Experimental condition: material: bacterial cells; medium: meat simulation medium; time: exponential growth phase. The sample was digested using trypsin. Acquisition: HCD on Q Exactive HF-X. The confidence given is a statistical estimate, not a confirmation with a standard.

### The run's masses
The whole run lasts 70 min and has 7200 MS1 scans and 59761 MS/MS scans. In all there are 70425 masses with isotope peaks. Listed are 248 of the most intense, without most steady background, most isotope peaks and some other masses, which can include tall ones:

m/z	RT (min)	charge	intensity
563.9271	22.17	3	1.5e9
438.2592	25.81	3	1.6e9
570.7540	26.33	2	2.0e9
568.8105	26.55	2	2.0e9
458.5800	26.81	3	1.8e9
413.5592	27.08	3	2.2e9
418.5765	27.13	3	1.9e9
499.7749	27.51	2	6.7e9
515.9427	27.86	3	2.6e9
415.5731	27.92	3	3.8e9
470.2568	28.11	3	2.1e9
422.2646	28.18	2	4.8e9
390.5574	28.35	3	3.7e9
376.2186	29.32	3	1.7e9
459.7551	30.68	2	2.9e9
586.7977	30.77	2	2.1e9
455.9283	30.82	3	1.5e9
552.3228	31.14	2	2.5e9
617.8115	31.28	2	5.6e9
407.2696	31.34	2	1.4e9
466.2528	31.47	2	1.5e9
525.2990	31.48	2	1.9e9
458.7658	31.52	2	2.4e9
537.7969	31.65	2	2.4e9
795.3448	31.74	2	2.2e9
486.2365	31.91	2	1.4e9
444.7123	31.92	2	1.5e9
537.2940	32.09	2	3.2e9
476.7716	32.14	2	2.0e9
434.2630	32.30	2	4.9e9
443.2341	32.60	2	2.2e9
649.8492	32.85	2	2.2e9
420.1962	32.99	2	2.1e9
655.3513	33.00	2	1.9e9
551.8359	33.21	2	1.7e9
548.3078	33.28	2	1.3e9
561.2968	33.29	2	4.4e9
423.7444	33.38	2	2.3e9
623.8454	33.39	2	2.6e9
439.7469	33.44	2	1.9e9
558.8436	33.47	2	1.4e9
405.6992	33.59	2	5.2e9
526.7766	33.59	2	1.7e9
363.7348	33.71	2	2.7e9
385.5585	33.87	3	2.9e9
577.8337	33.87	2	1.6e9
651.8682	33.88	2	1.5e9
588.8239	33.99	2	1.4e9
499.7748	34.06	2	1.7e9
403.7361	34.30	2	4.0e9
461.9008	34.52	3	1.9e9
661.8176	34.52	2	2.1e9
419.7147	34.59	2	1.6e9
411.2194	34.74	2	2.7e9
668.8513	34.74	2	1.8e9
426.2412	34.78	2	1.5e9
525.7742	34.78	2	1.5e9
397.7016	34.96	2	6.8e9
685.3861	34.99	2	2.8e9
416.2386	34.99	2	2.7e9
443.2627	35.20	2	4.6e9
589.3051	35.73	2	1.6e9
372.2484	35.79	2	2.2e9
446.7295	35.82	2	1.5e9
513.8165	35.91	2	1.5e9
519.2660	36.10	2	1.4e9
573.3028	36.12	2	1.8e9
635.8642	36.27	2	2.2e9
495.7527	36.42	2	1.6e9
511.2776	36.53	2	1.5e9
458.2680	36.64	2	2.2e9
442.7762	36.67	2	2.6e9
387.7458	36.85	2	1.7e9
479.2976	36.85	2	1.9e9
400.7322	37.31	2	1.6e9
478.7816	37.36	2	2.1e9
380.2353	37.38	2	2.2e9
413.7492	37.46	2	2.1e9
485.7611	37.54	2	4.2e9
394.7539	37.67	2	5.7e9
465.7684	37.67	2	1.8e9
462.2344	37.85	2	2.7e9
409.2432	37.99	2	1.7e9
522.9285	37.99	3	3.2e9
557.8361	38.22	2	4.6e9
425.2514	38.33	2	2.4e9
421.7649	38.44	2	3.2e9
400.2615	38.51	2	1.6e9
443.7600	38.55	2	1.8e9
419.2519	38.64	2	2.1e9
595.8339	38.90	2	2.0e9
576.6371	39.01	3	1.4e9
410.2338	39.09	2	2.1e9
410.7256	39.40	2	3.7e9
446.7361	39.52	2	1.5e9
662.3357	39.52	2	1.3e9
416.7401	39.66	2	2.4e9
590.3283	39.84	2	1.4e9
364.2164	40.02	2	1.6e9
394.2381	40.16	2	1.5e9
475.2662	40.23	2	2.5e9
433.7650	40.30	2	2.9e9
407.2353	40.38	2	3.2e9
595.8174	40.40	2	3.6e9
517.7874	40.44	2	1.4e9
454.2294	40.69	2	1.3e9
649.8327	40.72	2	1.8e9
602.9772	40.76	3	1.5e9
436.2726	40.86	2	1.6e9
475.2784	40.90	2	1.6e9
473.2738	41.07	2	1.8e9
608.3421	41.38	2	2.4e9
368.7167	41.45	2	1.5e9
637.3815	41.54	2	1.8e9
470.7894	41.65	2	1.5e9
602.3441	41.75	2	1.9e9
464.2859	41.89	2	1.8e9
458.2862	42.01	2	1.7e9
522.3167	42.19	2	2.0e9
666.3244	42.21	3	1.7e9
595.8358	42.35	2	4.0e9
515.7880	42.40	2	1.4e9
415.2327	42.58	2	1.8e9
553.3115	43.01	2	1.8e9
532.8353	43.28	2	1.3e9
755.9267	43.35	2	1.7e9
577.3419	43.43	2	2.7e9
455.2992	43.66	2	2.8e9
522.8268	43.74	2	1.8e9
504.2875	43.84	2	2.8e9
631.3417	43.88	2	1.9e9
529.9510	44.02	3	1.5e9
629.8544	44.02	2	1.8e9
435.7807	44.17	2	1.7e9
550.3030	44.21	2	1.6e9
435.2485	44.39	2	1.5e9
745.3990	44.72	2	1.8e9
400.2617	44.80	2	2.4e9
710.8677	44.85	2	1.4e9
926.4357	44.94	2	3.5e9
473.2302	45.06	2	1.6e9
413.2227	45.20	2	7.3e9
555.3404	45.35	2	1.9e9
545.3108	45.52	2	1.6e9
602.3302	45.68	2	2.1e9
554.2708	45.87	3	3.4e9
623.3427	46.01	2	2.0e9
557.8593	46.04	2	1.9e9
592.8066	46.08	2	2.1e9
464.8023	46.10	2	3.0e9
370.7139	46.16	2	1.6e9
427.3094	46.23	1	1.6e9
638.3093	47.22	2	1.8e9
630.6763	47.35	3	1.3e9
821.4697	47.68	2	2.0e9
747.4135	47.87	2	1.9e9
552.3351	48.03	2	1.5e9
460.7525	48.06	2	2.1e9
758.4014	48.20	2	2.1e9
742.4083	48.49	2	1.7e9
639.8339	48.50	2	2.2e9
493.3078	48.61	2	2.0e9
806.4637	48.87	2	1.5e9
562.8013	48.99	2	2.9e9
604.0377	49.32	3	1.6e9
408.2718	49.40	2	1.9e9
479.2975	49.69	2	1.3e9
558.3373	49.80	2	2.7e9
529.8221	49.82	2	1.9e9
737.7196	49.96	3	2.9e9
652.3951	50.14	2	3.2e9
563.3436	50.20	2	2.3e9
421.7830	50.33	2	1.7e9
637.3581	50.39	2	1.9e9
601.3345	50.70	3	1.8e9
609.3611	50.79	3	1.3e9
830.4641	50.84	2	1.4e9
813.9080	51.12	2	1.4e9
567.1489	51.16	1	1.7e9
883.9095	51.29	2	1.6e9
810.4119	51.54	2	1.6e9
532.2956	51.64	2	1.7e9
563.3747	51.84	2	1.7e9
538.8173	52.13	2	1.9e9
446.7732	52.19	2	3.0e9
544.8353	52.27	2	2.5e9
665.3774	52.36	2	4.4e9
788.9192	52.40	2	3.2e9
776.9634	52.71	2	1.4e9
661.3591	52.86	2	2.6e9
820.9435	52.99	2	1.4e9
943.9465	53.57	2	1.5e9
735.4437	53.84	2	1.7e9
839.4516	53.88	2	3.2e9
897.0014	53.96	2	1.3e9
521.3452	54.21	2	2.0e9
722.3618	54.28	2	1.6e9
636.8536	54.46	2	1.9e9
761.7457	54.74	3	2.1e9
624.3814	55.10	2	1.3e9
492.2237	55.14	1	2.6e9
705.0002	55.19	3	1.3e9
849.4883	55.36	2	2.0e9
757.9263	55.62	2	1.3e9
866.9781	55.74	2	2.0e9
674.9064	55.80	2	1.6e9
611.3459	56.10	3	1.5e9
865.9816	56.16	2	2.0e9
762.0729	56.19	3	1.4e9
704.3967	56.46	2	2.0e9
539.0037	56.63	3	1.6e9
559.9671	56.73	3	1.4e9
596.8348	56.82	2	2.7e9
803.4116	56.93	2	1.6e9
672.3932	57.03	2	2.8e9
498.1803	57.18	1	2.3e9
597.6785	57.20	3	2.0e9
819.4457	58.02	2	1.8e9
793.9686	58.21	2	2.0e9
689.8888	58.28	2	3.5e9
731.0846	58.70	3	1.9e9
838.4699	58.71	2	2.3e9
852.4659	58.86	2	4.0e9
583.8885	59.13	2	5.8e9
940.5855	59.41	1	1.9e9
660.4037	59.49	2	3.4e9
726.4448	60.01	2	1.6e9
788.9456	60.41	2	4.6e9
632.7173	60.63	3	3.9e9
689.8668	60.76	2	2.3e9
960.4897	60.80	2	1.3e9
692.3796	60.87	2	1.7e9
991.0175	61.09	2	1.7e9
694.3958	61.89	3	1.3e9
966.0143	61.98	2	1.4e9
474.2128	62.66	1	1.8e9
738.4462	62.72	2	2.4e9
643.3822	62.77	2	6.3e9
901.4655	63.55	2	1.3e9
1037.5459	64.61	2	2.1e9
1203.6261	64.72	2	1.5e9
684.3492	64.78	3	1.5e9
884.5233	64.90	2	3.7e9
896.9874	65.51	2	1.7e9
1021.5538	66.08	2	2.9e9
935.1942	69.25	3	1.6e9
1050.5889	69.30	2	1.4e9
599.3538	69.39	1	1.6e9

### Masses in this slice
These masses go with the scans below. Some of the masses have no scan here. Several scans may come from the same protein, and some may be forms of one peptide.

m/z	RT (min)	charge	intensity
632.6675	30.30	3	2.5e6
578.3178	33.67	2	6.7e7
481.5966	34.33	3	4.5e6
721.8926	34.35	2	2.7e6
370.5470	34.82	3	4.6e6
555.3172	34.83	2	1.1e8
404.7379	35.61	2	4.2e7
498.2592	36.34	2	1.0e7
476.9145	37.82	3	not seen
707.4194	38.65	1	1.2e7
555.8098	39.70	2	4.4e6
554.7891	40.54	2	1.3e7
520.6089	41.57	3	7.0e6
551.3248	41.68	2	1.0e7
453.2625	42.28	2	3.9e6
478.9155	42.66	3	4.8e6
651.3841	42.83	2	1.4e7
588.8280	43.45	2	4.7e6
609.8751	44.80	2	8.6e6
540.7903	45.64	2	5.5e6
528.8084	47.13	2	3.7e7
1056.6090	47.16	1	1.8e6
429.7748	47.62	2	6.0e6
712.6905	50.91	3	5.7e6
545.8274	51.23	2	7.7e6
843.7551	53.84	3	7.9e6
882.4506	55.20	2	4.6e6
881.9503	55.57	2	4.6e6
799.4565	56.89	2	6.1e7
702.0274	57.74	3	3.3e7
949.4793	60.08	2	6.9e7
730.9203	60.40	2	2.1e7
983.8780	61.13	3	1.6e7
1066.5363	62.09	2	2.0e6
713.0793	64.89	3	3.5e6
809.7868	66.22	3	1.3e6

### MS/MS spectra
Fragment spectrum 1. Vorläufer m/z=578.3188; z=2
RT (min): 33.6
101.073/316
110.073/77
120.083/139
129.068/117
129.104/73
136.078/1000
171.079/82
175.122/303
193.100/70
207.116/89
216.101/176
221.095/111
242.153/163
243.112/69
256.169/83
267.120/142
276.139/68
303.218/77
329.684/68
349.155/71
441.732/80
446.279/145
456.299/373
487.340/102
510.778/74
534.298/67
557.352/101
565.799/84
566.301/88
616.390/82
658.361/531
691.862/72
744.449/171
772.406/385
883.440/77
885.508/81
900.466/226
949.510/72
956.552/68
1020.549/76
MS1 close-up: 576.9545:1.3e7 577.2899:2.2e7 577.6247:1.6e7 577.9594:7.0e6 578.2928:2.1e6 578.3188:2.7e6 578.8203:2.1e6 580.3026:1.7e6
Peak assignments: 101.07: Imm-Q; 175.12: y1; 256.17: b3; 329.68: y6 2+; 441.73: y8-H2O 2+; 446.28: y4; 658.36: y6; 772.41: y7; 883.44: y8-NH3; 900.47: y8
Proposed peptide: AAIQNPDASIR (firm, 99%)
Looks chimeric with: YGQSFQAGM(+15.99)GAEAIKR/3 at m/z 577.29, with 221.10: b2; 303.22: y2; 349.16: b3; 487.34: y4; 616.39: y5; 744.45: y7

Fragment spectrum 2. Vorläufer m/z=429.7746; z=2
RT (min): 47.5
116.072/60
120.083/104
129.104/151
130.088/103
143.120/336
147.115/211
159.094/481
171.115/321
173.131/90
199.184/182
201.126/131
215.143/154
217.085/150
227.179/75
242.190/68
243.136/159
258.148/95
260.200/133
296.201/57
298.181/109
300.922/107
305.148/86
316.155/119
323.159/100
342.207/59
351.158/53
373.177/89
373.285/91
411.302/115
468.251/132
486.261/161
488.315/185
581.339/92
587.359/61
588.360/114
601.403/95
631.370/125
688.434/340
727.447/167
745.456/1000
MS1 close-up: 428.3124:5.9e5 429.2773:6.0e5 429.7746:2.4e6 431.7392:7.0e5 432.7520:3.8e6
Peak assignments: 129.10: y1-H2O; 130.09: y1-NH3; 143.12: a2; 147.12: y1; 171.12: b2; 173.13: int SI-CO; 199.18: int LI-CO; 201.13: int SI; 227.18: int LI; 242.19: y2-H2O; 258.15: b3; 260.20: y2; 316.16: int SID; 342.21: int IDL; 373.18: int GSID; 373.29: y3; 468.25: b5-H2O; 486.26: b5; 488.32: y4; 581.34: b6-H2O; 601.40: y5; 688.43: y6; 727.45: y7-H2O; 745.46: y7
Proposed peptide: LGSIDLIK (firm, 99%)

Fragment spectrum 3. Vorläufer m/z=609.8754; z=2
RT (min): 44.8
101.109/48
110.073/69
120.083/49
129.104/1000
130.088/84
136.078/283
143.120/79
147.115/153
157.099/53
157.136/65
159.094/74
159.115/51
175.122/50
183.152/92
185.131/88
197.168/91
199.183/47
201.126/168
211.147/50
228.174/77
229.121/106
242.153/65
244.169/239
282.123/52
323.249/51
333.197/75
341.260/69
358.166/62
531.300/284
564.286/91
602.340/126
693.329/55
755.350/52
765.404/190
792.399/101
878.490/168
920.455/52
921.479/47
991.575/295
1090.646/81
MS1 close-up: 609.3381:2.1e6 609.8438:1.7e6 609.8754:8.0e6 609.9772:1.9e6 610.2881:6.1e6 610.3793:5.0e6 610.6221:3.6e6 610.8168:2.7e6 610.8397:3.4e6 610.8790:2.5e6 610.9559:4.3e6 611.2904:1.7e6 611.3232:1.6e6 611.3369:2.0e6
Peak assignments: 101.11: a1; 129.10: y1-H2O; 130.09: y1-NH3; 136.08: Imm-Y; 147.12: y1; 159.09: Imm-W; 211.15: b2-NH3; 228.17: b2; 323.25: b3-H2O; 333.20: y2; 341.26: b3; 531.30: y4; 602.34: y5; 765.40: y6; 878.49: y7; 991.58: y8; 1090.65: y9
Proposed peptide: KVILYAPTWK (firm, 99%)

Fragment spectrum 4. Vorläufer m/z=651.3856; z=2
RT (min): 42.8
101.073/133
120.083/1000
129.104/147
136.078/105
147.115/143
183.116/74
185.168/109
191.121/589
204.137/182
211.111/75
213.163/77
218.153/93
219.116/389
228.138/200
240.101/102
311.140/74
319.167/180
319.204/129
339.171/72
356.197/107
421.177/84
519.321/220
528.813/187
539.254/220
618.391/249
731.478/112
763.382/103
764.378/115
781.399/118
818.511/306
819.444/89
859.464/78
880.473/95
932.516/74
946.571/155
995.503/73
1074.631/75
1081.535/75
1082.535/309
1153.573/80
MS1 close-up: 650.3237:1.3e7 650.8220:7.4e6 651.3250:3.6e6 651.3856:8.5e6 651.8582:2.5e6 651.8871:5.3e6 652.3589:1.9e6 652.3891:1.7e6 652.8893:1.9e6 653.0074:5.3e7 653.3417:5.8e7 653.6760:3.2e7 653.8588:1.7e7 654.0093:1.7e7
Peak assignments: 101.07: Imm-Q; 129.10: y1-H2O; 147.12: y1; 211.11: b2-NH3; 218.15: y2; 228.14: b2; 319.20: y3; 339.17: b3-NH3; 356.20: b3; 519.32: y5; 528.81: y10-H2O 2+; 618.39: y6; 731.48: y7; 818.51: y8; 946.57: y9; 1074.63: y10
Proposed peptide: LNQQSIVSITAK (firm, 99%)

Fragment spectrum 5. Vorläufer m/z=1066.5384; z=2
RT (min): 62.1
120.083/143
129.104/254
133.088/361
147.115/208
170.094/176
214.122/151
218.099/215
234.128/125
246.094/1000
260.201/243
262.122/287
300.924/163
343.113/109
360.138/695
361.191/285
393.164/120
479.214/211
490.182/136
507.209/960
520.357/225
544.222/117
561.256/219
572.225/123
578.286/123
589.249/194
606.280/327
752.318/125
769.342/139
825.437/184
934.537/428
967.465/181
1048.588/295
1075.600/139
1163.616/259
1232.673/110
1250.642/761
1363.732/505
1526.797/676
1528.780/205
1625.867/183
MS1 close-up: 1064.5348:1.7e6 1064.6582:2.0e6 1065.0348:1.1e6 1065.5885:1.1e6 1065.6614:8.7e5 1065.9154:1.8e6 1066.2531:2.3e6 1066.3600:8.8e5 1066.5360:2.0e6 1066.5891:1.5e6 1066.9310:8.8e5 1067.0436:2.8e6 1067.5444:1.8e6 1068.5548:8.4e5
Peak assignments: 120.08: Imm-F; 129.10: y1-H2O; 147.12: y1; 218.10: a2; 234.13: int NF-CO; 246.09: b2; 260.20: y2; 262.12: int NF; 343.11: b3-NH3; 360.14: b3; 361.19: int NFV; 393.16: int MNF; 479.21: a4; 490.18: b4-NH3; 507.21: b4; 520.36: y4; 578.29: a5; 589.25: b5-NH3; 606.28: b5; 752.32: b6-NH3; 769.34: b6; 934.54: y8; 1048.59: y9; 1163.62: y10; 1250.64: y11; 1363.73: y12; 1526.80: y13; 1625.87: y14
Proposed peptide: NMNFVYLSDNPTTDFILK (firm, 99%)

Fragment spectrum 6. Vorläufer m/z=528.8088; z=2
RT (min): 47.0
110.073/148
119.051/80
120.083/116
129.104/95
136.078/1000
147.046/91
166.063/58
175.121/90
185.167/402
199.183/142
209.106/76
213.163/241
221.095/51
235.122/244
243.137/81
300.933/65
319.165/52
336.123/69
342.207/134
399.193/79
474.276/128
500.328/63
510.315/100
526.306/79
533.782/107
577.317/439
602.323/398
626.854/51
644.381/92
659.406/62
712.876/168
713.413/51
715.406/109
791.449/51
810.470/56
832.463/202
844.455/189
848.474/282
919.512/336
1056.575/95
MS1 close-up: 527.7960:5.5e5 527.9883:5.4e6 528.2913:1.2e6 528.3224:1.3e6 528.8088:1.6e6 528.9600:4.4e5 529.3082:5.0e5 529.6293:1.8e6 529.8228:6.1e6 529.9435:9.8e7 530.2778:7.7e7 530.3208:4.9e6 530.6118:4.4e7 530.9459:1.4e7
Peak assignments: 129.10: y1-H2O; 185.17: a2; 213.16: b2; 319.17: y3; 342.21: b3; 399.19: int PSVD; 602.32: y6; 715.41: y7; 844.46: y8
Proposed peptide: VLELPSVDGK (good, 90%)

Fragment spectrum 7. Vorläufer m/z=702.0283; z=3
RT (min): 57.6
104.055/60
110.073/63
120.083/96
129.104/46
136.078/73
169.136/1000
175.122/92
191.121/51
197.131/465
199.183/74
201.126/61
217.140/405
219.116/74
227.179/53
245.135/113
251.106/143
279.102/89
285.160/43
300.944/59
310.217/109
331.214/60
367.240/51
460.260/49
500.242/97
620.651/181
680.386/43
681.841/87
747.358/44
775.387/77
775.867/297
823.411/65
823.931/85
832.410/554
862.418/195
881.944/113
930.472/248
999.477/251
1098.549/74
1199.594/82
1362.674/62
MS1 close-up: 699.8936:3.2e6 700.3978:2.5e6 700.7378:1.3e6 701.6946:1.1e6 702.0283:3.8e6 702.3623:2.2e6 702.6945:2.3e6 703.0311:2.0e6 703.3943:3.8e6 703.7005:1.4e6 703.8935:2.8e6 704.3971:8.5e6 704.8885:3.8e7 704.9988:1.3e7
Peak assignments: 104.06: Imm-M; 110.07: Imm-H; 136.08: Imm-Y; 169.14: int PV-CO; 175.12: y1; 197.13: int PV; 201.13: int TV; 217.14: a2; 245.14: b2; 310.22: int PVL; 331.21: y3; 367.24: int PVLG; 460.26: y4; 500.24: y8 2+; 620.65: y16 3+; 681.84: y11 2+; 747.36: y12 2+; 775.39: y6; 775.87: y13 2+; 823.41: y14-H2O 2+; 832.41: y14 2+; 862.42: y7; 881.94: y15 2+; 930.47: y16 2+; 999.48: y8; 1098.55: y9; 1199.59: y10; 1362.67: y11
Proposed peptide: LMPVLGMYTVHSWEEGVR (firm, 99%)

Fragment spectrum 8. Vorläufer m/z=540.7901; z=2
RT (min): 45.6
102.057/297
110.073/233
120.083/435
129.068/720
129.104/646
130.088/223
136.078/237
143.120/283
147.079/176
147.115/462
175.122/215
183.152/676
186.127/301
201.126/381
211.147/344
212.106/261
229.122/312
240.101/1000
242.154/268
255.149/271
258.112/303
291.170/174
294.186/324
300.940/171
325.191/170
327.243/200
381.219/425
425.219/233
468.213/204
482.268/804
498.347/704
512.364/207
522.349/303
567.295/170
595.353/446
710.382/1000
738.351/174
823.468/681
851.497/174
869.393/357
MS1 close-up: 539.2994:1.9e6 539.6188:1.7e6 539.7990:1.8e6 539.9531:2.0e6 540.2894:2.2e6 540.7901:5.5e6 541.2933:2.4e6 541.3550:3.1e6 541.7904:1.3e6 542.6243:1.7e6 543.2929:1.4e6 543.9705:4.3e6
Peak assignments: 102.06: a1; 120.08: Imm-F; 129.10: y1-H2O; 130.09: y1-NH3; 147.12: y1; 201.13: int ID-CO; 229.12: int ID; 240.10: b2-H2O; 242.15: int QI; 258.11: b2; 294.19: y2; 381.22: y3; 468.21: b4-H2O; 482.27: y4; 595.35: y5; 710.38: y6; 823.47: y7
Proposed peptide: EQIDITSFK (firm, 99%)

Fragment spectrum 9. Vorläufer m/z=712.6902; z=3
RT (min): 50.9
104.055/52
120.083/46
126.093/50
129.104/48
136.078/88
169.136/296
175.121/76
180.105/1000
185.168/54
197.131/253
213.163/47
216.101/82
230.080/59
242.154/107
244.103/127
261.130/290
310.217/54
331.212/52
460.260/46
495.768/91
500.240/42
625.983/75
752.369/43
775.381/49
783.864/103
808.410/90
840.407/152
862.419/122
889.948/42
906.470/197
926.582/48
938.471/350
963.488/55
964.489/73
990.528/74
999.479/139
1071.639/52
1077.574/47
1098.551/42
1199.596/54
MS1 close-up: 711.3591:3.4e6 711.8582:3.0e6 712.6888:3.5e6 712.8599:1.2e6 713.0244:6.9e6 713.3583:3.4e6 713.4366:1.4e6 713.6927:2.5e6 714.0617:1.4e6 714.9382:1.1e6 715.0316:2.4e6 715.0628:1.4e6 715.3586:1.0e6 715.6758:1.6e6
Relative to scan 7, this peptide measures about 31.99 Da heavier. Recurring here: scan 7's y3, y4, y6, y7, y8, y8 2+, y9 and y10.
Peak assignments: 104.06: Imm-M; 136.08: Imm-Y; 175.12: y1; 197.13: b2-CH4SO; 261.13: b2; 310.22: int PVL; 331.21: y3; 460.26: y4; 500.24: y8 2+; 625.98: y16 3+; 775.38: y6; 783.86: y13 2+; 808.41: y14-CH4SO 2+; 840.41: y14 2+; 862.42: y7; 889.95: y15 2+; 906.47: y16-CH4SO 2+; 938.47: y16 2+; 999.48: y8; 1098.55: y9; 1199.60: y10
Proposed peptide: LM(+15.99)PVLGM(+15.99)YTVHSWEEGVR (firm, 99%)

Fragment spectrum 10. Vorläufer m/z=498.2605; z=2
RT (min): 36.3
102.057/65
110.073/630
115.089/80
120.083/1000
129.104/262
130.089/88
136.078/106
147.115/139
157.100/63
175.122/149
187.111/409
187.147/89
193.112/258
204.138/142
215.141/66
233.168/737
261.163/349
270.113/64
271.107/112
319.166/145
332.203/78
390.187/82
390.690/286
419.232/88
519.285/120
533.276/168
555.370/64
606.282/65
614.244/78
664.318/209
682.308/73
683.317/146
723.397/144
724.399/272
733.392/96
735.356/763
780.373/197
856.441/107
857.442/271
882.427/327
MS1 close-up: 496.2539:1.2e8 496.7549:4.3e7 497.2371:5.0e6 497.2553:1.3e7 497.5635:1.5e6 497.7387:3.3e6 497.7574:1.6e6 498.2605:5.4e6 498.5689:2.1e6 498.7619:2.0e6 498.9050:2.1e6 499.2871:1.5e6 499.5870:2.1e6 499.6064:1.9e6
Peak assignments: 120.08: Imm-F; 129.10: y1-H2O; 130.09: y1-NH3; 147.12: y1; 233.17: a2; 261.16: b2; 332.20: b3; 419.23: y4; 533.28: y5; 664.32: y6; 735.36: b7; 882.43: y8
Proposed peptide: IFAMNGTNK (firm, 99%)

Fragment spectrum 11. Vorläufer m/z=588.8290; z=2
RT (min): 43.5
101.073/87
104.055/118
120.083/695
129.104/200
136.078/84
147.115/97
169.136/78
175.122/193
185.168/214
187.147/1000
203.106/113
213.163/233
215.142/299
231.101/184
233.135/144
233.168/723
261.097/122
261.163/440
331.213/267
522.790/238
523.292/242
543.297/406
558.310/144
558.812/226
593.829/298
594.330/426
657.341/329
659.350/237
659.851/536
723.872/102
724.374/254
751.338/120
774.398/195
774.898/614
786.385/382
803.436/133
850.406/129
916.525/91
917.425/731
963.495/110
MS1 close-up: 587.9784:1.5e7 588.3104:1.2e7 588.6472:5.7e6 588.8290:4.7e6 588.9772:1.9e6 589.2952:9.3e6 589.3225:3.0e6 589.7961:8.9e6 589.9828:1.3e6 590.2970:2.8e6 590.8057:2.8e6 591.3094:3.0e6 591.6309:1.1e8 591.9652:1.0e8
Peak assignments: 104.06: Imm-M; 147.12: y1; 233.14: a2; 786.39: y9-NH3; 803.44: y9; 916.53: y10
Proposed peptide: M(+15.99)LLGAIEAGGTK (good, 85%)

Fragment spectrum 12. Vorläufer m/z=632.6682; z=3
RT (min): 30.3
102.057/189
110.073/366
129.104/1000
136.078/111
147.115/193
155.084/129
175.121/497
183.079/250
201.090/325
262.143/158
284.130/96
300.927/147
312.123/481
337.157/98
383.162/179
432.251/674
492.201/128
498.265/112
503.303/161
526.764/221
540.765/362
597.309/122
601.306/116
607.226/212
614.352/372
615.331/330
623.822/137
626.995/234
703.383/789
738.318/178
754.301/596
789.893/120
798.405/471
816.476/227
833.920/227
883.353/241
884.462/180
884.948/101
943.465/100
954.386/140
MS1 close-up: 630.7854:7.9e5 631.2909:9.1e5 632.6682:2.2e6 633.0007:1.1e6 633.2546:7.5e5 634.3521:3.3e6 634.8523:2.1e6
Peak assignments: 102.06: Imm-E; 110.07: Imm-H; 175.12: y1; 503.30: y4; 540.77: b10 2+; 597.31: b11 2+; 623.82: b12-H2O 2+; 627.00: p-NH3 3+; 703.38: y6; 789.89: y14-NH3 2+; 798.41: y14 2+; 816.48: y7; 833.92: y15 2+; 943.47: b9
Proposed peptide: KTAPNETSNHIAELSQR (good, 90%)

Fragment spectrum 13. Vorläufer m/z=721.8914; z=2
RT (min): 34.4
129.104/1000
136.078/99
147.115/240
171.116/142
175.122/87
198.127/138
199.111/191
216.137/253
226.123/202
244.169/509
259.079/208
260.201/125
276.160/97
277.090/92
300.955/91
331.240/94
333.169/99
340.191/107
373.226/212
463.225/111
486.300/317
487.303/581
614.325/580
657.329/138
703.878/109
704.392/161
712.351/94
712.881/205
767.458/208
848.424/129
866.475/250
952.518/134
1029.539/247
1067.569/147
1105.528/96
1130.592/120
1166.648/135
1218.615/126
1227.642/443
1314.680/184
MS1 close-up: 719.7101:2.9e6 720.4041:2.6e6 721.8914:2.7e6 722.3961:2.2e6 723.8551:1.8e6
Peak assignments: 129.10: y1-H2O; 136.08: Imm-Y; 147.12: y1; 198.13: b2-H2O; 199.11: b2-NH3; 216.14: b2; 244.17: y2; 614.33: y11 2+; 712.88: p-H2O 2+; 866.48: y8; 1029.54: y9; 1130.59: y10; 1227.64: y11; 1314.68: y12
Proposed peptide: KSPTYGYITSTPK (firm, 99%)

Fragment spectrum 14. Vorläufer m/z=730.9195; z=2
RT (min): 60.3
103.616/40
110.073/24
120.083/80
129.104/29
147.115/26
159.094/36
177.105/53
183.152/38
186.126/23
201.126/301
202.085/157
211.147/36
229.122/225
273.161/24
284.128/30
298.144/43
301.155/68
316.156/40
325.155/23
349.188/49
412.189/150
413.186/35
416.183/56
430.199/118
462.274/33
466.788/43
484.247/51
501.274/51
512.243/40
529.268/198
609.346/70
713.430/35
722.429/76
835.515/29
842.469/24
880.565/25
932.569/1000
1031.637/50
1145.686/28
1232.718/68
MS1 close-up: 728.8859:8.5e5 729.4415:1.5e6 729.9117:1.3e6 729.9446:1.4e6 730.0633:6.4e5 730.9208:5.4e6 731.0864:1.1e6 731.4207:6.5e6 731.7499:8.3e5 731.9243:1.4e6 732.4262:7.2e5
Peak assignments: 120.08: Imm-F; 183.15: int PI-CO; 201.13: a2; 202.09: int SN; 211.15: int PI; 229.12: b2; 298.14: b3-H2O; 301.16: int SNV; 316.16: b3; 349.19: y3; 412.19: b4-H2O; 430.20: b4; 462.27: y4; 466.79: y8 2+; 501.27: a5; 512.24: b5-NH3; 529.27: b5; 609.35: y5; 722.43: y6; 835.52: y7; 932.57: y8; 1031.64: y9; 1145.69: y10; 1232.72: y11
Proposed peptide: DISNVPIIFISSR (firm, 99%)

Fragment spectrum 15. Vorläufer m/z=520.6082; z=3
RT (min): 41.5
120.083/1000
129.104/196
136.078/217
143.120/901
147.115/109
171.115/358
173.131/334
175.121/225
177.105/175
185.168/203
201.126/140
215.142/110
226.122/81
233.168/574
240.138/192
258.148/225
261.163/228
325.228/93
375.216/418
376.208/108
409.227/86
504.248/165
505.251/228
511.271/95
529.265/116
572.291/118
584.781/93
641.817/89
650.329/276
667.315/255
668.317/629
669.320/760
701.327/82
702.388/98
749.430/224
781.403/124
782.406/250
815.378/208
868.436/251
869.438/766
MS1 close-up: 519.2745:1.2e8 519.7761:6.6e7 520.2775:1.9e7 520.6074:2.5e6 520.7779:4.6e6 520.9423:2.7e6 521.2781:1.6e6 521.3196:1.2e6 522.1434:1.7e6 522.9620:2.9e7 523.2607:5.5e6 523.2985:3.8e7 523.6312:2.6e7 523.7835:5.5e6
Peak assignments: 120.08: Imm-F; 136.08: Imm-Y; 175.12: y1; 233.17: a2; 261.16: b2; 409.23: y3; 529.27: y8 2+; 572.29: y4; 584.78: y9-H2O 2+; 641.82: y10-NH3 2+; 650.33: y10 2+; 701.33: y5; 815.38: y6
Proposed peptide: FLLENKNEYAYR (firm, 99%)

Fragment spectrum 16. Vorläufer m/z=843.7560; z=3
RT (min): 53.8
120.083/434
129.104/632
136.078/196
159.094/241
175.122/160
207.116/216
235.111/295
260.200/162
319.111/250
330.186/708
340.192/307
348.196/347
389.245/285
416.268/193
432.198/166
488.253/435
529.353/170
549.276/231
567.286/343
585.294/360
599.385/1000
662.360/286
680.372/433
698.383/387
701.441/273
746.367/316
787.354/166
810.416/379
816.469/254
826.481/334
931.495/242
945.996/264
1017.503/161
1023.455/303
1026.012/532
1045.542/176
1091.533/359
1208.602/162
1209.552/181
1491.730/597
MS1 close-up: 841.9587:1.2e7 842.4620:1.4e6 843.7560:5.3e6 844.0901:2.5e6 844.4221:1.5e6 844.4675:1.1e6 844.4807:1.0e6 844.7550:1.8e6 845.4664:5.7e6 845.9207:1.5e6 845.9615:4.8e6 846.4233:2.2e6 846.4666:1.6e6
Peak assignments: 120.08: Imm-F; 136.08: Imm-Y; 175.12: y1; 207.12: a2; 235.11: b2; 319.11: int C(+57.02)SA; 330.19: b3-H2O; 348.20: b3; 416.27: y3; 432.20: int C(+57.02)SAI; 529.35: y4; 701.44: y6; 746.37: y13 2+; 810.42: y14 2+; 816.47: y7; 931.50: y8; 946.00: y17 2+; 1017.50: y18-NH3 2+; 1026.01: y18 2+; 1045.54: y9; 1091.53: y19 2+; 1208.60: y10; 1491.73: y13
Proposed peptide: FSLMC(+57.02)SAIKPADYNDDTALLQR (firm, 99%)

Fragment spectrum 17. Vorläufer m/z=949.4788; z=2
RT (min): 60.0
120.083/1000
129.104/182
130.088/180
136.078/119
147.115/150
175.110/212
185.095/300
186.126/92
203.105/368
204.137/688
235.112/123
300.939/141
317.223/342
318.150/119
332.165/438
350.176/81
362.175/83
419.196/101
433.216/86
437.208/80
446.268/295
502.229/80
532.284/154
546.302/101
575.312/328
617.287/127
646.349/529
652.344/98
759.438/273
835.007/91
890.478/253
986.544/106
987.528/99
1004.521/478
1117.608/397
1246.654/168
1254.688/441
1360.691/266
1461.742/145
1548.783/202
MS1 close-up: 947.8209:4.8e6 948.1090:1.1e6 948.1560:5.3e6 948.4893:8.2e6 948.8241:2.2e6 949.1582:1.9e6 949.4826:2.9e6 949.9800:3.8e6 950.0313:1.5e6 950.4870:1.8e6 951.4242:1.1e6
Peak assignments: 120.08: Imm-F; 129.10: y1-H2O; 130.09: y1-NH3; 147.12: y1; 175.11: a2; 185.10: b2-H2O; 186.13: y2-H2O; 203.11: b2; 204.14: y2; 235.11: int FS; 317.22: y3; 332.17: b3-H2O; 350.18: b3; 419.20: b4-H2O; 437.21: b4; 446.27: y4; 575.31: y5; 646.35: y6; 759.44: y7; 890.48: y8; 1004.52: y9; 1117.61: y10; 1246.65: y11; 1360.69: y12; 1461.74: y13; 1548.78: y14
Proposed peptide: TTFSTNELNMLAEEIGK (firm, 99%)

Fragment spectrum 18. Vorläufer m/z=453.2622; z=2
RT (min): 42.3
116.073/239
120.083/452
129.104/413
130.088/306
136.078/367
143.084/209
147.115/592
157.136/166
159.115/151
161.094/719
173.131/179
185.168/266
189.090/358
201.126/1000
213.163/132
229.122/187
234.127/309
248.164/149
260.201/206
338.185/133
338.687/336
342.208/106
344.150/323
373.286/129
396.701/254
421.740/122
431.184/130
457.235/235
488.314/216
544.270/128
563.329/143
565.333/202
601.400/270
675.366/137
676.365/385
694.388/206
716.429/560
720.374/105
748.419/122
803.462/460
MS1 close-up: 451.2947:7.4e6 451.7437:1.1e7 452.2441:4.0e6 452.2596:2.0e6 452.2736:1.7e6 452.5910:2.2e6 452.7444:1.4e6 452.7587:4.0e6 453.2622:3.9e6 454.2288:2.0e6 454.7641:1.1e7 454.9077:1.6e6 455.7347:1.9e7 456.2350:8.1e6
Peak assignments: 129.10: y1-H2O; 130.09: y1-NH3; 147.12: y1; 161.09: a2; 189.09: b2; 260.20: y2; 342.21: int IDL; 344.15: int DID; 373.29: y3; 431.18: int SDID; 457.24: int DIDL; 488.31: y4; 601.40: y5; 716.43: y6; 803.46: y7
Proposed peptide: TSDIDLIK as its M+1 isotope (firm, 99%)

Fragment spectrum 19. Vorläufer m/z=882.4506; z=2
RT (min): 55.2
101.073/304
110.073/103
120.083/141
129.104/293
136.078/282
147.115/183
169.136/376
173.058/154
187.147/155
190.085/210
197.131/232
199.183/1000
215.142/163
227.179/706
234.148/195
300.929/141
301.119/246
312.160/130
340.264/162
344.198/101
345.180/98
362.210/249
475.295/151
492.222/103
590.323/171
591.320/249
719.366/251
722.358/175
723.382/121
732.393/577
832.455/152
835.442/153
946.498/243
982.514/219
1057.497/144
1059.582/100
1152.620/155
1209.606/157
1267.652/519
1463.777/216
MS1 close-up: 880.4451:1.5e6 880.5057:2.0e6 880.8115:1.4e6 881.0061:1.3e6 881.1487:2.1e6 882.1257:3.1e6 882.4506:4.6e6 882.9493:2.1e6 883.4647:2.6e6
Peak assignments: 101.07: Imm-Q; 120.08: Imm-F; 129.10: y1-H2O; 147.12: y1; 173.06: b2; 301.12: b3; 312.16: int PVN(+0.98); 344.20: y3-H2O; 345.18: y3-NH3; 362.21: y3; 591.32: y6; 722.36: y7; 723.38: y14-H2O 2+; 732.39: y14 2+; 835.44: y8; 982.51: y9; 1152.62: y11; 1267.65: y12; 1463.78: y14
Proposed peptide: DGQPVN(+0.98)GLFLMGTATNK (firm, 99%)

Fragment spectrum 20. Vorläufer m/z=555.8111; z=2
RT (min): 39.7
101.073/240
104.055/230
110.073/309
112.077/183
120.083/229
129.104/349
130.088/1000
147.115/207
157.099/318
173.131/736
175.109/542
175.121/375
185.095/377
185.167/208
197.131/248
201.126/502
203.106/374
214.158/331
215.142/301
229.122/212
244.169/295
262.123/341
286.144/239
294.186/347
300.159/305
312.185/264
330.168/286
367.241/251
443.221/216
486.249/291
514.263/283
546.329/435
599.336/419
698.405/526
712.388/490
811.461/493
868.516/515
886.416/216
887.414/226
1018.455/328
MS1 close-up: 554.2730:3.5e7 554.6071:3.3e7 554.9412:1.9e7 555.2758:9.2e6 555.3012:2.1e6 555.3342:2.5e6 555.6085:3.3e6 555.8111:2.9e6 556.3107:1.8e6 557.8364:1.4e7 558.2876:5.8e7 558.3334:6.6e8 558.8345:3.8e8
Peak assignments: 110.07: Imm-H; 120.08: Imm-F; 129.10: y1-H2O; 130.09: y1-NH3; 147.12: y1; 244.17: y2; 300.16: b3; 712.39: y6; 811.46: y7
Proposed peptide: N(+0.98)AIVFSPHPK (tentative, 50%)

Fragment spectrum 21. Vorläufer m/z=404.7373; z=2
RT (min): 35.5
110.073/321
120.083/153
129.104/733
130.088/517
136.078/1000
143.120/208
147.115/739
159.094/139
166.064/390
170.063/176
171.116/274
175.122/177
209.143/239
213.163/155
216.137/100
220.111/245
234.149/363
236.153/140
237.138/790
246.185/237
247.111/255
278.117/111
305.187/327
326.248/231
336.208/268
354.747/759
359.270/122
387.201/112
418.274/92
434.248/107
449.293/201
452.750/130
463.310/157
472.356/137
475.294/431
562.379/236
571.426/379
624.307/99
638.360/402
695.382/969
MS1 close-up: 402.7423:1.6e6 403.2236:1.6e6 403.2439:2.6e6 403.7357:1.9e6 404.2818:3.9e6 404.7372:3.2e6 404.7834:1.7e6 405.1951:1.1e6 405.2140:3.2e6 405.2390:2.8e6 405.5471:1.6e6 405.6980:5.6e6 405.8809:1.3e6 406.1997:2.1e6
Peak assignments: 129.10: y1-H2O; 130.09: y1-NH3; 136.08: Imm-Y; 143.12: a2; 147.12: y1; 171.12: b2; 216.14: y2-H2O; 234.15: y2; 278.12: int GYG; 305.19: y3; 418.27: y4; 475.29: y5; 638.36: y6; 695.38: y7
Proposed peptide: LGYGLASK (firm, 99%)
Looks chimeric with: VHVILVK/2 at m/z 404.28, with 237.14: b2; 246.19: y2; 336.21: b3; 359.27: y3; 449.29: b4; 472.36: y4; 562.38: b5; 571.43: y5

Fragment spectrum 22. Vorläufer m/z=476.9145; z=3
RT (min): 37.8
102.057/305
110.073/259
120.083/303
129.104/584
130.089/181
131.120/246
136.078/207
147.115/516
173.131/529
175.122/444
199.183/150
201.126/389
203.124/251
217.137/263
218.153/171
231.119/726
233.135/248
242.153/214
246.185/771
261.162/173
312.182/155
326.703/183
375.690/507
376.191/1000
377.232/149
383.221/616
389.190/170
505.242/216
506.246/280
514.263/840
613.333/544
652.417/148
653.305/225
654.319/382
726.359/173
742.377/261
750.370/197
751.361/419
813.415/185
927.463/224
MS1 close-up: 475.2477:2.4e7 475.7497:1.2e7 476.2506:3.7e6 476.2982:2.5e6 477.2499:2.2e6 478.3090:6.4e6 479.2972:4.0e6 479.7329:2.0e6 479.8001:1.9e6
Peak assignments: 102.06: Imm-E; 110.07: Imm-H; 175.12: y1; 242.15: b2; 312.18: y2; 383.22: y3; 389.19: b3; 514.26: y4; 613.33: y5; 742.38: y6; 813.42: y7; 927.46: y8
Proposed peptide: LQM(+15.99)INAEVMAHR (firm, 99%)

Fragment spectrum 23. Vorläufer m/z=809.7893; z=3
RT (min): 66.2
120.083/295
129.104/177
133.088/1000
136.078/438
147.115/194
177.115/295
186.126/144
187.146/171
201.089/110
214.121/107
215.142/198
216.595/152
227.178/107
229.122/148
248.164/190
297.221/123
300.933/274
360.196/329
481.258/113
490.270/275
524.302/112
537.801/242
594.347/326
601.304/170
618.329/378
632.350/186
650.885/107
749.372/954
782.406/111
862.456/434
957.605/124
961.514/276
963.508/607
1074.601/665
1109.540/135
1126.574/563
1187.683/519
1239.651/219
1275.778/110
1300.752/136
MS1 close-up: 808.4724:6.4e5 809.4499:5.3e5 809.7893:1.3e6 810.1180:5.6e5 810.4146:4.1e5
Peak assignments: 120.08: Imm-F; 129.10: y1-H2O; 136.08: Imm-Y; 147.12: y1; 187.15: int LT-CO; 215.14: int LT; 227.18: int LI; 229.12: b2; 248.16: y2; 481.26: b8 2+; 490.27: y4; 537.80: b9 2+; 594.35: b10 2+; 601.30: y5-NH3; 618.33: y5; 650.89: b11 2+; 749.37: y6; 862.46: y7; 961.51: b8; 963.51: y8; 1074.60: b9; 1109.54: y9-NH3; 1126.57: y9; 1187.68: b10; 1239.65: y10
Proposed peptide: IDLTKNEFLILYTLMQNQTK as its M+1 isotope (firm, 99%)

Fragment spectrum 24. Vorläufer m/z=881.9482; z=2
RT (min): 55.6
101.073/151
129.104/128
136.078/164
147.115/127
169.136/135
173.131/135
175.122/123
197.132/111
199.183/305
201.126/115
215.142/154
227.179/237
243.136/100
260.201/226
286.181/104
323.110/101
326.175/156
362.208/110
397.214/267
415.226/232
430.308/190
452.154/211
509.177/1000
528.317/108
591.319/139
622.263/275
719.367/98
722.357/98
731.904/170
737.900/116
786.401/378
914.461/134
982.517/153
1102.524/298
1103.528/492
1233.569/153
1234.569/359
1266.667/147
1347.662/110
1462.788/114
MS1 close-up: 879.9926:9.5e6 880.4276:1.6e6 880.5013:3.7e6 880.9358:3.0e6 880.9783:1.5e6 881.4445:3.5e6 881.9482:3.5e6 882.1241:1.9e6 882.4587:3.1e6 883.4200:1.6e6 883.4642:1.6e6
Against scan 19, this peptide measures about 1.00 Da lighter. The peaks in common include that scan's y1, y3, y6, y7 and y9. Moved by the same mass, divided by the ion's charge: that scan's y12 to 1266.67, y14 to 1462.79, y14 2+ to 731.90.
Peak assignments: 101.07: Imm-Q; 129.10: y1-H2O; 147.12: y1; 362.21: y3; 591.32: y6; 722.36: y7; 731.90: y14 2+; 982.52: y9; 1266.67: y12; 1462.79: y14
Proposed peptide: DGQPVNGLFLMGTATNK (good, 90%)
Looks chimeric with: EITALMGMQPQEAWR/2 at m/z 880.94, with 175.12: y1; 243.14: b2; 415.23: b4; 786.40: y6; 914.46: y7; 1102.52: y9; 1233.57: y10

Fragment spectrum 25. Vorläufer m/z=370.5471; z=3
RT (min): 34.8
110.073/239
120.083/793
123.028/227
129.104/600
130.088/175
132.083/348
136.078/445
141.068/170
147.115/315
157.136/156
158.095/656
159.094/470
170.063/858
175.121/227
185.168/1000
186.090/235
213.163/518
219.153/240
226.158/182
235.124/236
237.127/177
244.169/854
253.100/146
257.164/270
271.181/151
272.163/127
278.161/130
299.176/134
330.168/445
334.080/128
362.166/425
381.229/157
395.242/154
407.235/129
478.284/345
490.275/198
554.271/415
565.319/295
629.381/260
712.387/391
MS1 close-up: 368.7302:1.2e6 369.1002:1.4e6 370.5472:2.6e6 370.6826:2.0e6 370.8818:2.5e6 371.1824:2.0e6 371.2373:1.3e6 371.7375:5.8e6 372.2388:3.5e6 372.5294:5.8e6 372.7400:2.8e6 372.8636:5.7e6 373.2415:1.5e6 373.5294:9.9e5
Peak assignments: 110.07: Imm-H; 120.08: Imm-F; 129.10: y1-H2O; 130.09: y1-NH3; 147.12: y1; 158.10: a2; 186.09: b2; 226.16: y2-H2O; 244.17: y2; 271.18: a3; 299.18: b3; 381.23: y3; 478.28: y4; 565.32: y5; 712.39: y6
Proposed peptide: NAIVFSPHPK (firm, 99%)

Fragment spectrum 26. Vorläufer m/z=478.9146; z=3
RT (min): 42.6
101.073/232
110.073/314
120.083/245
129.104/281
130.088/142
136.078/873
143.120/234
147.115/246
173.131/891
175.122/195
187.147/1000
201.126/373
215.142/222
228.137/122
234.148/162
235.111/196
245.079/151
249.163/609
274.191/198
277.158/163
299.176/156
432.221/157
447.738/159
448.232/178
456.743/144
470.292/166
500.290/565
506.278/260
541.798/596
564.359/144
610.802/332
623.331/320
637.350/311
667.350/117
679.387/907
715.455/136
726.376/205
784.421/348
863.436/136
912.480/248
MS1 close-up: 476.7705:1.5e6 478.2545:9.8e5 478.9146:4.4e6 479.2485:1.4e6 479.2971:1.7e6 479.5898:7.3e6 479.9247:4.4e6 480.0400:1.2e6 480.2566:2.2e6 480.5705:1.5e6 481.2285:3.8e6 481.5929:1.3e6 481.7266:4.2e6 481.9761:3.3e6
Peak assignments: 110.07: Imm-H; 129.10: y1-H2O; 130.09: y1-NH3; 136.08: Imm-Y; 147.12: y1; 187.15: a2; 215.14: b2; 432.22: y7 2+; 610.80: y10 2+; 667.35: y11 2+; 726.38: y6; 863.44: y7
Proposed peptide: TLDELHSLDYTK (good, 90%)

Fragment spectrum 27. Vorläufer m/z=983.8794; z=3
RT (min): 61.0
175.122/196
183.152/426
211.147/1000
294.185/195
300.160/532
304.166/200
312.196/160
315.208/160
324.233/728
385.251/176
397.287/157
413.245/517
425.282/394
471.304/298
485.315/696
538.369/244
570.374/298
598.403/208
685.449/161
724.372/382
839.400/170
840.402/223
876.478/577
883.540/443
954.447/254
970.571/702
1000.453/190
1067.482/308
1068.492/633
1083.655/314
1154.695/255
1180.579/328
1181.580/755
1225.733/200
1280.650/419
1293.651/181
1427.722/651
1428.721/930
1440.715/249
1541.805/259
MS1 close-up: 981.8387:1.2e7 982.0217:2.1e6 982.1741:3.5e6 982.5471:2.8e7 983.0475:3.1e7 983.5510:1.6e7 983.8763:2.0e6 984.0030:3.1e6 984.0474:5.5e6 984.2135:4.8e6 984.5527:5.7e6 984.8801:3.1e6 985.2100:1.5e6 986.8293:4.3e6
Peak assignments: 485.32: y5; 598.40: y6; 883.54: y9; 970.57: y10; 1000.45: b10; 1083.66: y11; 1154.70: y12; 1225.73: y13
Proposed peptide: EGGGM(+15.99)NPELVGKPVETLAAISGLDIPAGIK (good, 90%)
Looks chimeric with: AIDLLFDGSNYTVLEAPK/2 at m/z 983.53, with 300.16: b3; 315.21: y3; 413.25: b4; 1293.65: y12; 1440.72: y13

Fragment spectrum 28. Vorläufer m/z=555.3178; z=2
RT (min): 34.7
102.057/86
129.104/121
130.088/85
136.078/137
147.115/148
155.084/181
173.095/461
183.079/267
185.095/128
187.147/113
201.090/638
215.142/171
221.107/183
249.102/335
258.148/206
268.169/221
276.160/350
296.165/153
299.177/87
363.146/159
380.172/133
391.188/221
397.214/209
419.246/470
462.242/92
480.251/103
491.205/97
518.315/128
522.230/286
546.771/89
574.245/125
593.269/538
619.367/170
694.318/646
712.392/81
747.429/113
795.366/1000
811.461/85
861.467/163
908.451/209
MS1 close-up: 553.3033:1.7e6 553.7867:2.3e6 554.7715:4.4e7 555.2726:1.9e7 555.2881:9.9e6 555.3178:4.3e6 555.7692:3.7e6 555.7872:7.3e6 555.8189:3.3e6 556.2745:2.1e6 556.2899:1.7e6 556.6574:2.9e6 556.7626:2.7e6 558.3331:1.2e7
Same neutral mass as scan 25, in a different charge state and at about the same time. The peaks in common include scan 25's b3, y1 and y6.
Peak assignments: 130.09: y1-NH3; 147.12: y1; 299.18: b3; 397.21: y7-H2O 2+; 712.39: y6; 811.46: y7
Proposed peptide: NAIVFSPHPK (tentative, 55%)

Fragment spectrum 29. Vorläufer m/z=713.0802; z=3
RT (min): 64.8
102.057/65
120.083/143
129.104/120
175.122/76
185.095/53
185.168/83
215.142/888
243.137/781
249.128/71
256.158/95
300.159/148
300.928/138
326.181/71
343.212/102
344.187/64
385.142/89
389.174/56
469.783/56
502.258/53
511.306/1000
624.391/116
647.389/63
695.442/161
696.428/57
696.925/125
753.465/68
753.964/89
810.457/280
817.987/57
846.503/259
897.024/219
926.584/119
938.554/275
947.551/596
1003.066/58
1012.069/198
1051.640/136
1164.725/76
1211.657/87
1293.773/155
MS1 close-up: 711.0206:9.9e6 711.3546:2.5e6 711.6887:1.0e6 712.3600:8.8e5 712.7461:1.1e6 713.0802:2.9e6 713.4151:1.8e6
Peak assignments: -
Proposed peptide: unidentified

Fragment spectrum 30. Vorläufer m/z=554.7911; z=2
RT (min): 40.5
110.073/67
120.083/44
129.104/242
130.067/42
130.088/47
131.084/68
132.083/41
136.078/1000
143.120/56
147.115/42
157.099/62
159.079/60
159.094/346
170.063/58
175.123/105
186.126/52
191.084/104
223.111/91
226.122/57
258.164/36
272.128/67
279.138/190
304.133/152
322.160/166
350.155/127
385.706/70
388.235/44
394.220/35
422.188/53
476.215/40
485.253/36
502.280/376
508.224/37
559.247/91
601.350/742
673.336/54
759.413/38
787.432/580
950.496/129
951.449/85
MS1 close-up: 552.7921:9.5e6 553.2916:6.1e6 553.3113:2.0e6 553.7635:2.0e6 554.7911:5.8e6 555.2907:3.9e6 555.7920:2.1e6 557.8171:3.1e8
Peak assignments: 131.08: a2; 136.08: Imm-Y; 159.08: b2; 159.09: Imm-W; 175.12: y1; 304.13: b3-H2O; 322.16: int YW-CO; 350.16: int YW; 385.71: y6-NH3 2+; 388.24: y3; 394.22: y6 2+; 485.25: y4-NH3; 502.28: y4; 508.22: b4; 601.35: y5; 787.43: y6; 950.50: y7
Proposed peptide: ASYWVNNVR (firm, 99%)

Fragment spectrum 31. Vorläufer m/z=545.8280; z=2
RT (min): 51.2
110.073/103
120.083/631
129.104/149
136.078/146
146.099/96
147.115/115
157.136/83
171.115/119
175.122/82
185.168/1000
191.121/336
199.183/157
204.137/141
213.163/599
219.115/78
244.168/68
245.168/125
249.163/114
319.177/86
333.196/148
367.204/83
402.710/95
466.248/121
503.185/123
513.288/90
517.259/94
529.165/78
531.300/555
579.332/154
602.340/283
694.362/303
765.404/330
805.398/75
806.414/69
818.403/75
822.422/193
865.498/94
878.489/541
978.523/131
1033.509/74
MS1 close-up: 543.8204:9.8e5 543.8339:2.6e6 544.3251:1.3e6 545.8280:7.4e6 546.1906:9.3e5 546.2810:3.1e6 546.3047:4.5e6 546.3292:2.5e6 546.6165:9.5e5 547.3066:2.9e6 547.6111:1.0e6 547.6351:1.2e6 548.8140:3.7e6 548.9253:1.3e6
Compared with scan 3, this peptide measures about 128.09 Da lighter. Recurring here: that scan's y1, y2, y4, y5, y6 and y7. Shifted by that mass: that scan's b3 to 213.16 (b2 here).
Peak assignments: 129.10: y1-H2O; 136.08: Imm-Y; 147.12: y1; 185.17: a2; 213.16: b2; 333.20: y2; 513.29: y4-H2O; 531.30: y4; 602.34: y5; 765.40: y6; 878.49: y7
Proposed peptide: VILYAPTWK (firm, 99%)

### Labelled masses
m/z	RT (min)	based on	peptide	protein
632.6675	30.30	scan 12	KTAPNETSNHIAELSQR	HD domain-containing protein (A0A1D2L385)
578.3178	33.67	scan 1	AAIQNPDASIR	Low specificity L-threonine aldolase (A0A1D2LK26)
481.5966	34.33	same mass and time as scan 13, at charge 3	KSPTYGYITSTPK	fructokinase (A0A1D2LYI5)
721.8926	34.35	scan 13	KSPTYGYITSTPK	fructokinase (A0A1D2LYI5)
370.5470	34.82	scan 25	NAIVFSPHPK	Acetaldehyde dehydrogenase (A0A1D2LUF8)
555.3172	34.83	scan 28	NAIVFSPHPK (uncertain)	Acetaldehyde dehydrogenase (A0A1D2LUF8), if the peptide is right
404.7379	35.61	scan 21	LGYGLASK	Low specificity L-threonine aldolase (A0A1D2LK26)
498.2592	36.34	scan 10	IFAMNGTNK	MmcQ/YjbR family DNA-binding protein (A0A1D2K3R9)
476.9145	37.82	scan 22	LQM(+15.99)INAEVMAHR	DUF1128 domain-containing protein (A0A2X0QXI1)
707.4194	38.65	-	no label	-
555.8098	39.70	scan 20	N(+0.98)AIVFSPHPK (uncertain)	Acetaldehyde dehydrogenase (A0A1D2LUF8), if the peptide is right
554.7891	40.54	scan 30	ASYWVNNVR	CDP-glycerol glycerophosphotransferase family protein (A0A1D2KKA5)
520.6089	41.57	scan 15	FLLENKNEYAYR	CDP-glycerol glycerophosphotransferase family protein (A0A1D2KKA5)
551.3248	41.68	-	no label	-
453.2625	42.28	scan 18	TSDIDLIK as its M+1 isotope	YdbS-like PH domain-containing protein (A0A2X0QCS3)
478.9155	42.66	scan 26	TLDELHSLDYTK	LysR family transcriptional regulator (A0A1D2LWC2)
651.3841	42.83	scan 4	LNQQSIVSITAK	HD domain-containing protein (A0A1D2L385)
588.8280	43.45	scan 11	M(+15.99)LLGAIEAGGTK	fructokinase (A0A1D2LYI5)
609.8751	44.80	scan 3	KVILYAPTWK	CDP-glycerol glycerophosphotransferase family protein (A0A1D2KKA5)
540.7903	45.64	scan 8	EQIDITSFK	LysR family transcriptional regulator (A0A1D2LWC2)
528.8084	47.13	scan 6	VLELPSVDGK	Low specificity L-threonine aldolase (A0A1D2LK26)
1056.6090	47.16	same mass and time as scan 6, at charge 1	VLELPSVDGK	Low specificity L-threonine aldolase (A0A1D2LK26)
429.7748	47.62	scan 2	LGSIDLIK	LysR family transcriptional regulator (A0A1D2LWC2)
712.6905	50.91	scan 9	LM(+15.99)PVLGM(+15.99)YTVHSWEEGVR	Acetaldehyde dehydrogenase (A0A1D2LUF8)
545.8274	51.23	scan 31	VILYAPTWK	CDP-glycerol glycerophosphotransferase family protein (A0A1D2KKA5)
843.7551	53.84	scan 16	FSLMC(+57.02)SAIKPADYNDDTALLQR	HD domain-containing protein (A0A1D2L385)
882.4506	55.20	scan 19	DGQPVN(+0.98)GLFLMGTATNK	HD domain-containing protein (A0A1D2L385)
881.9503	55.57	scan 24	DGQPVNGLFLMGTATNK	HD domain-containing protein (A0A1D2L385)
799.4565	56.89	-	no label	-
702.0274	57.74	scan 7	LMPVLGMYTVHSWEEGVR	Acetaldehyde dehydrogenase (A0A1D2LUF8)
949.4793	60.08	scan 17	TTFSTNELNMLAEEIGK	DUF1128 domain-containing protein (A0A2X0QXI1)
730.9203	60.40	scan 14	DISNVPIIFISSR	DNA-binding response regulator (A0A291C1E7)
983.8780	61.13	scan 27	EGGGM(+15.99)NPELVGKPVETLAAISGLDIPAGIK	Acetaldehyde dehydrogenase (A0A1D2LUF8)
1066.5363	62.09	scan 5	NMNFVYLSDNPTTDFILK	LysR family transcriptional regulator (A0A1D2LWC2)
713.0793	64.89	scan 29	no label	-
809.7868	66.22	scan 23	IDLTKNEFLILYTLMQNQTK as its M+1 isotope	DNA-binding response regulator (A0A291C1E7)

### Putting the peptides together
- Scans 1, 6 and 21: 3 peptides of Low specificity L-threonine aldolase (CNY62_00475, A0A1D2LK26). These scans cover residues 46-56, 102-111 and 177-184 of its 341 residues.
- Scans 2, 5, 8 and 26: 4 peptides of LysR family transcriptional regulator (BTBSAS_80106, A0A1D2LWC2). These scans cover residues 78-89, 207-215, 220-227 and 266-283 of its 289 residues.
- Scans 3, 15, 30 and 31: 4 peptides of CDP-glycerol glycerophosphotransferase family protein (CNY62_04720, A0A1D2KKA5). These scans cover residues 42-53, 88-96 and 207-216 of its 384 residues.
- Scans 4, 12, 16, 19 and 24: 4 peptides of HD domain-containing protein (BTBSAS_60087, A0A1D2L385). These scans cover residues 63-79, 111-122, 133-154 and 266-282 of its 420 residues.
- Scans 7, 9, 25 and 27: 3 peptides of Acetaldehyde dehydrogenase (BTBSAS_20015, A0A1D2LUF8). These scans cover residues 134-143, 291-320 and 340-357 of its 446 residues. Scans 20 and 28 may belong here too.
- Scans 11 and 13: 2 peptides of fructokinase (CNY62_00330, A0A1D2LYI5). These scans cover residues 1-12 and 67-79 of its 286 residues.
- Scans 14 and 23: 2 peptides of DNA-binding response regulator (CNY62_09305, A0A291C1E7). These scans cover residues 69-81 and 152-171 of its 225 residues.
- Scans 17 and 22: 2 peptides of DUF1128 domain-containing protein (BTBSAS_10187, A0A2X0QXI1). These scans cover residues 22-33 and 54-70 of its 76 residues.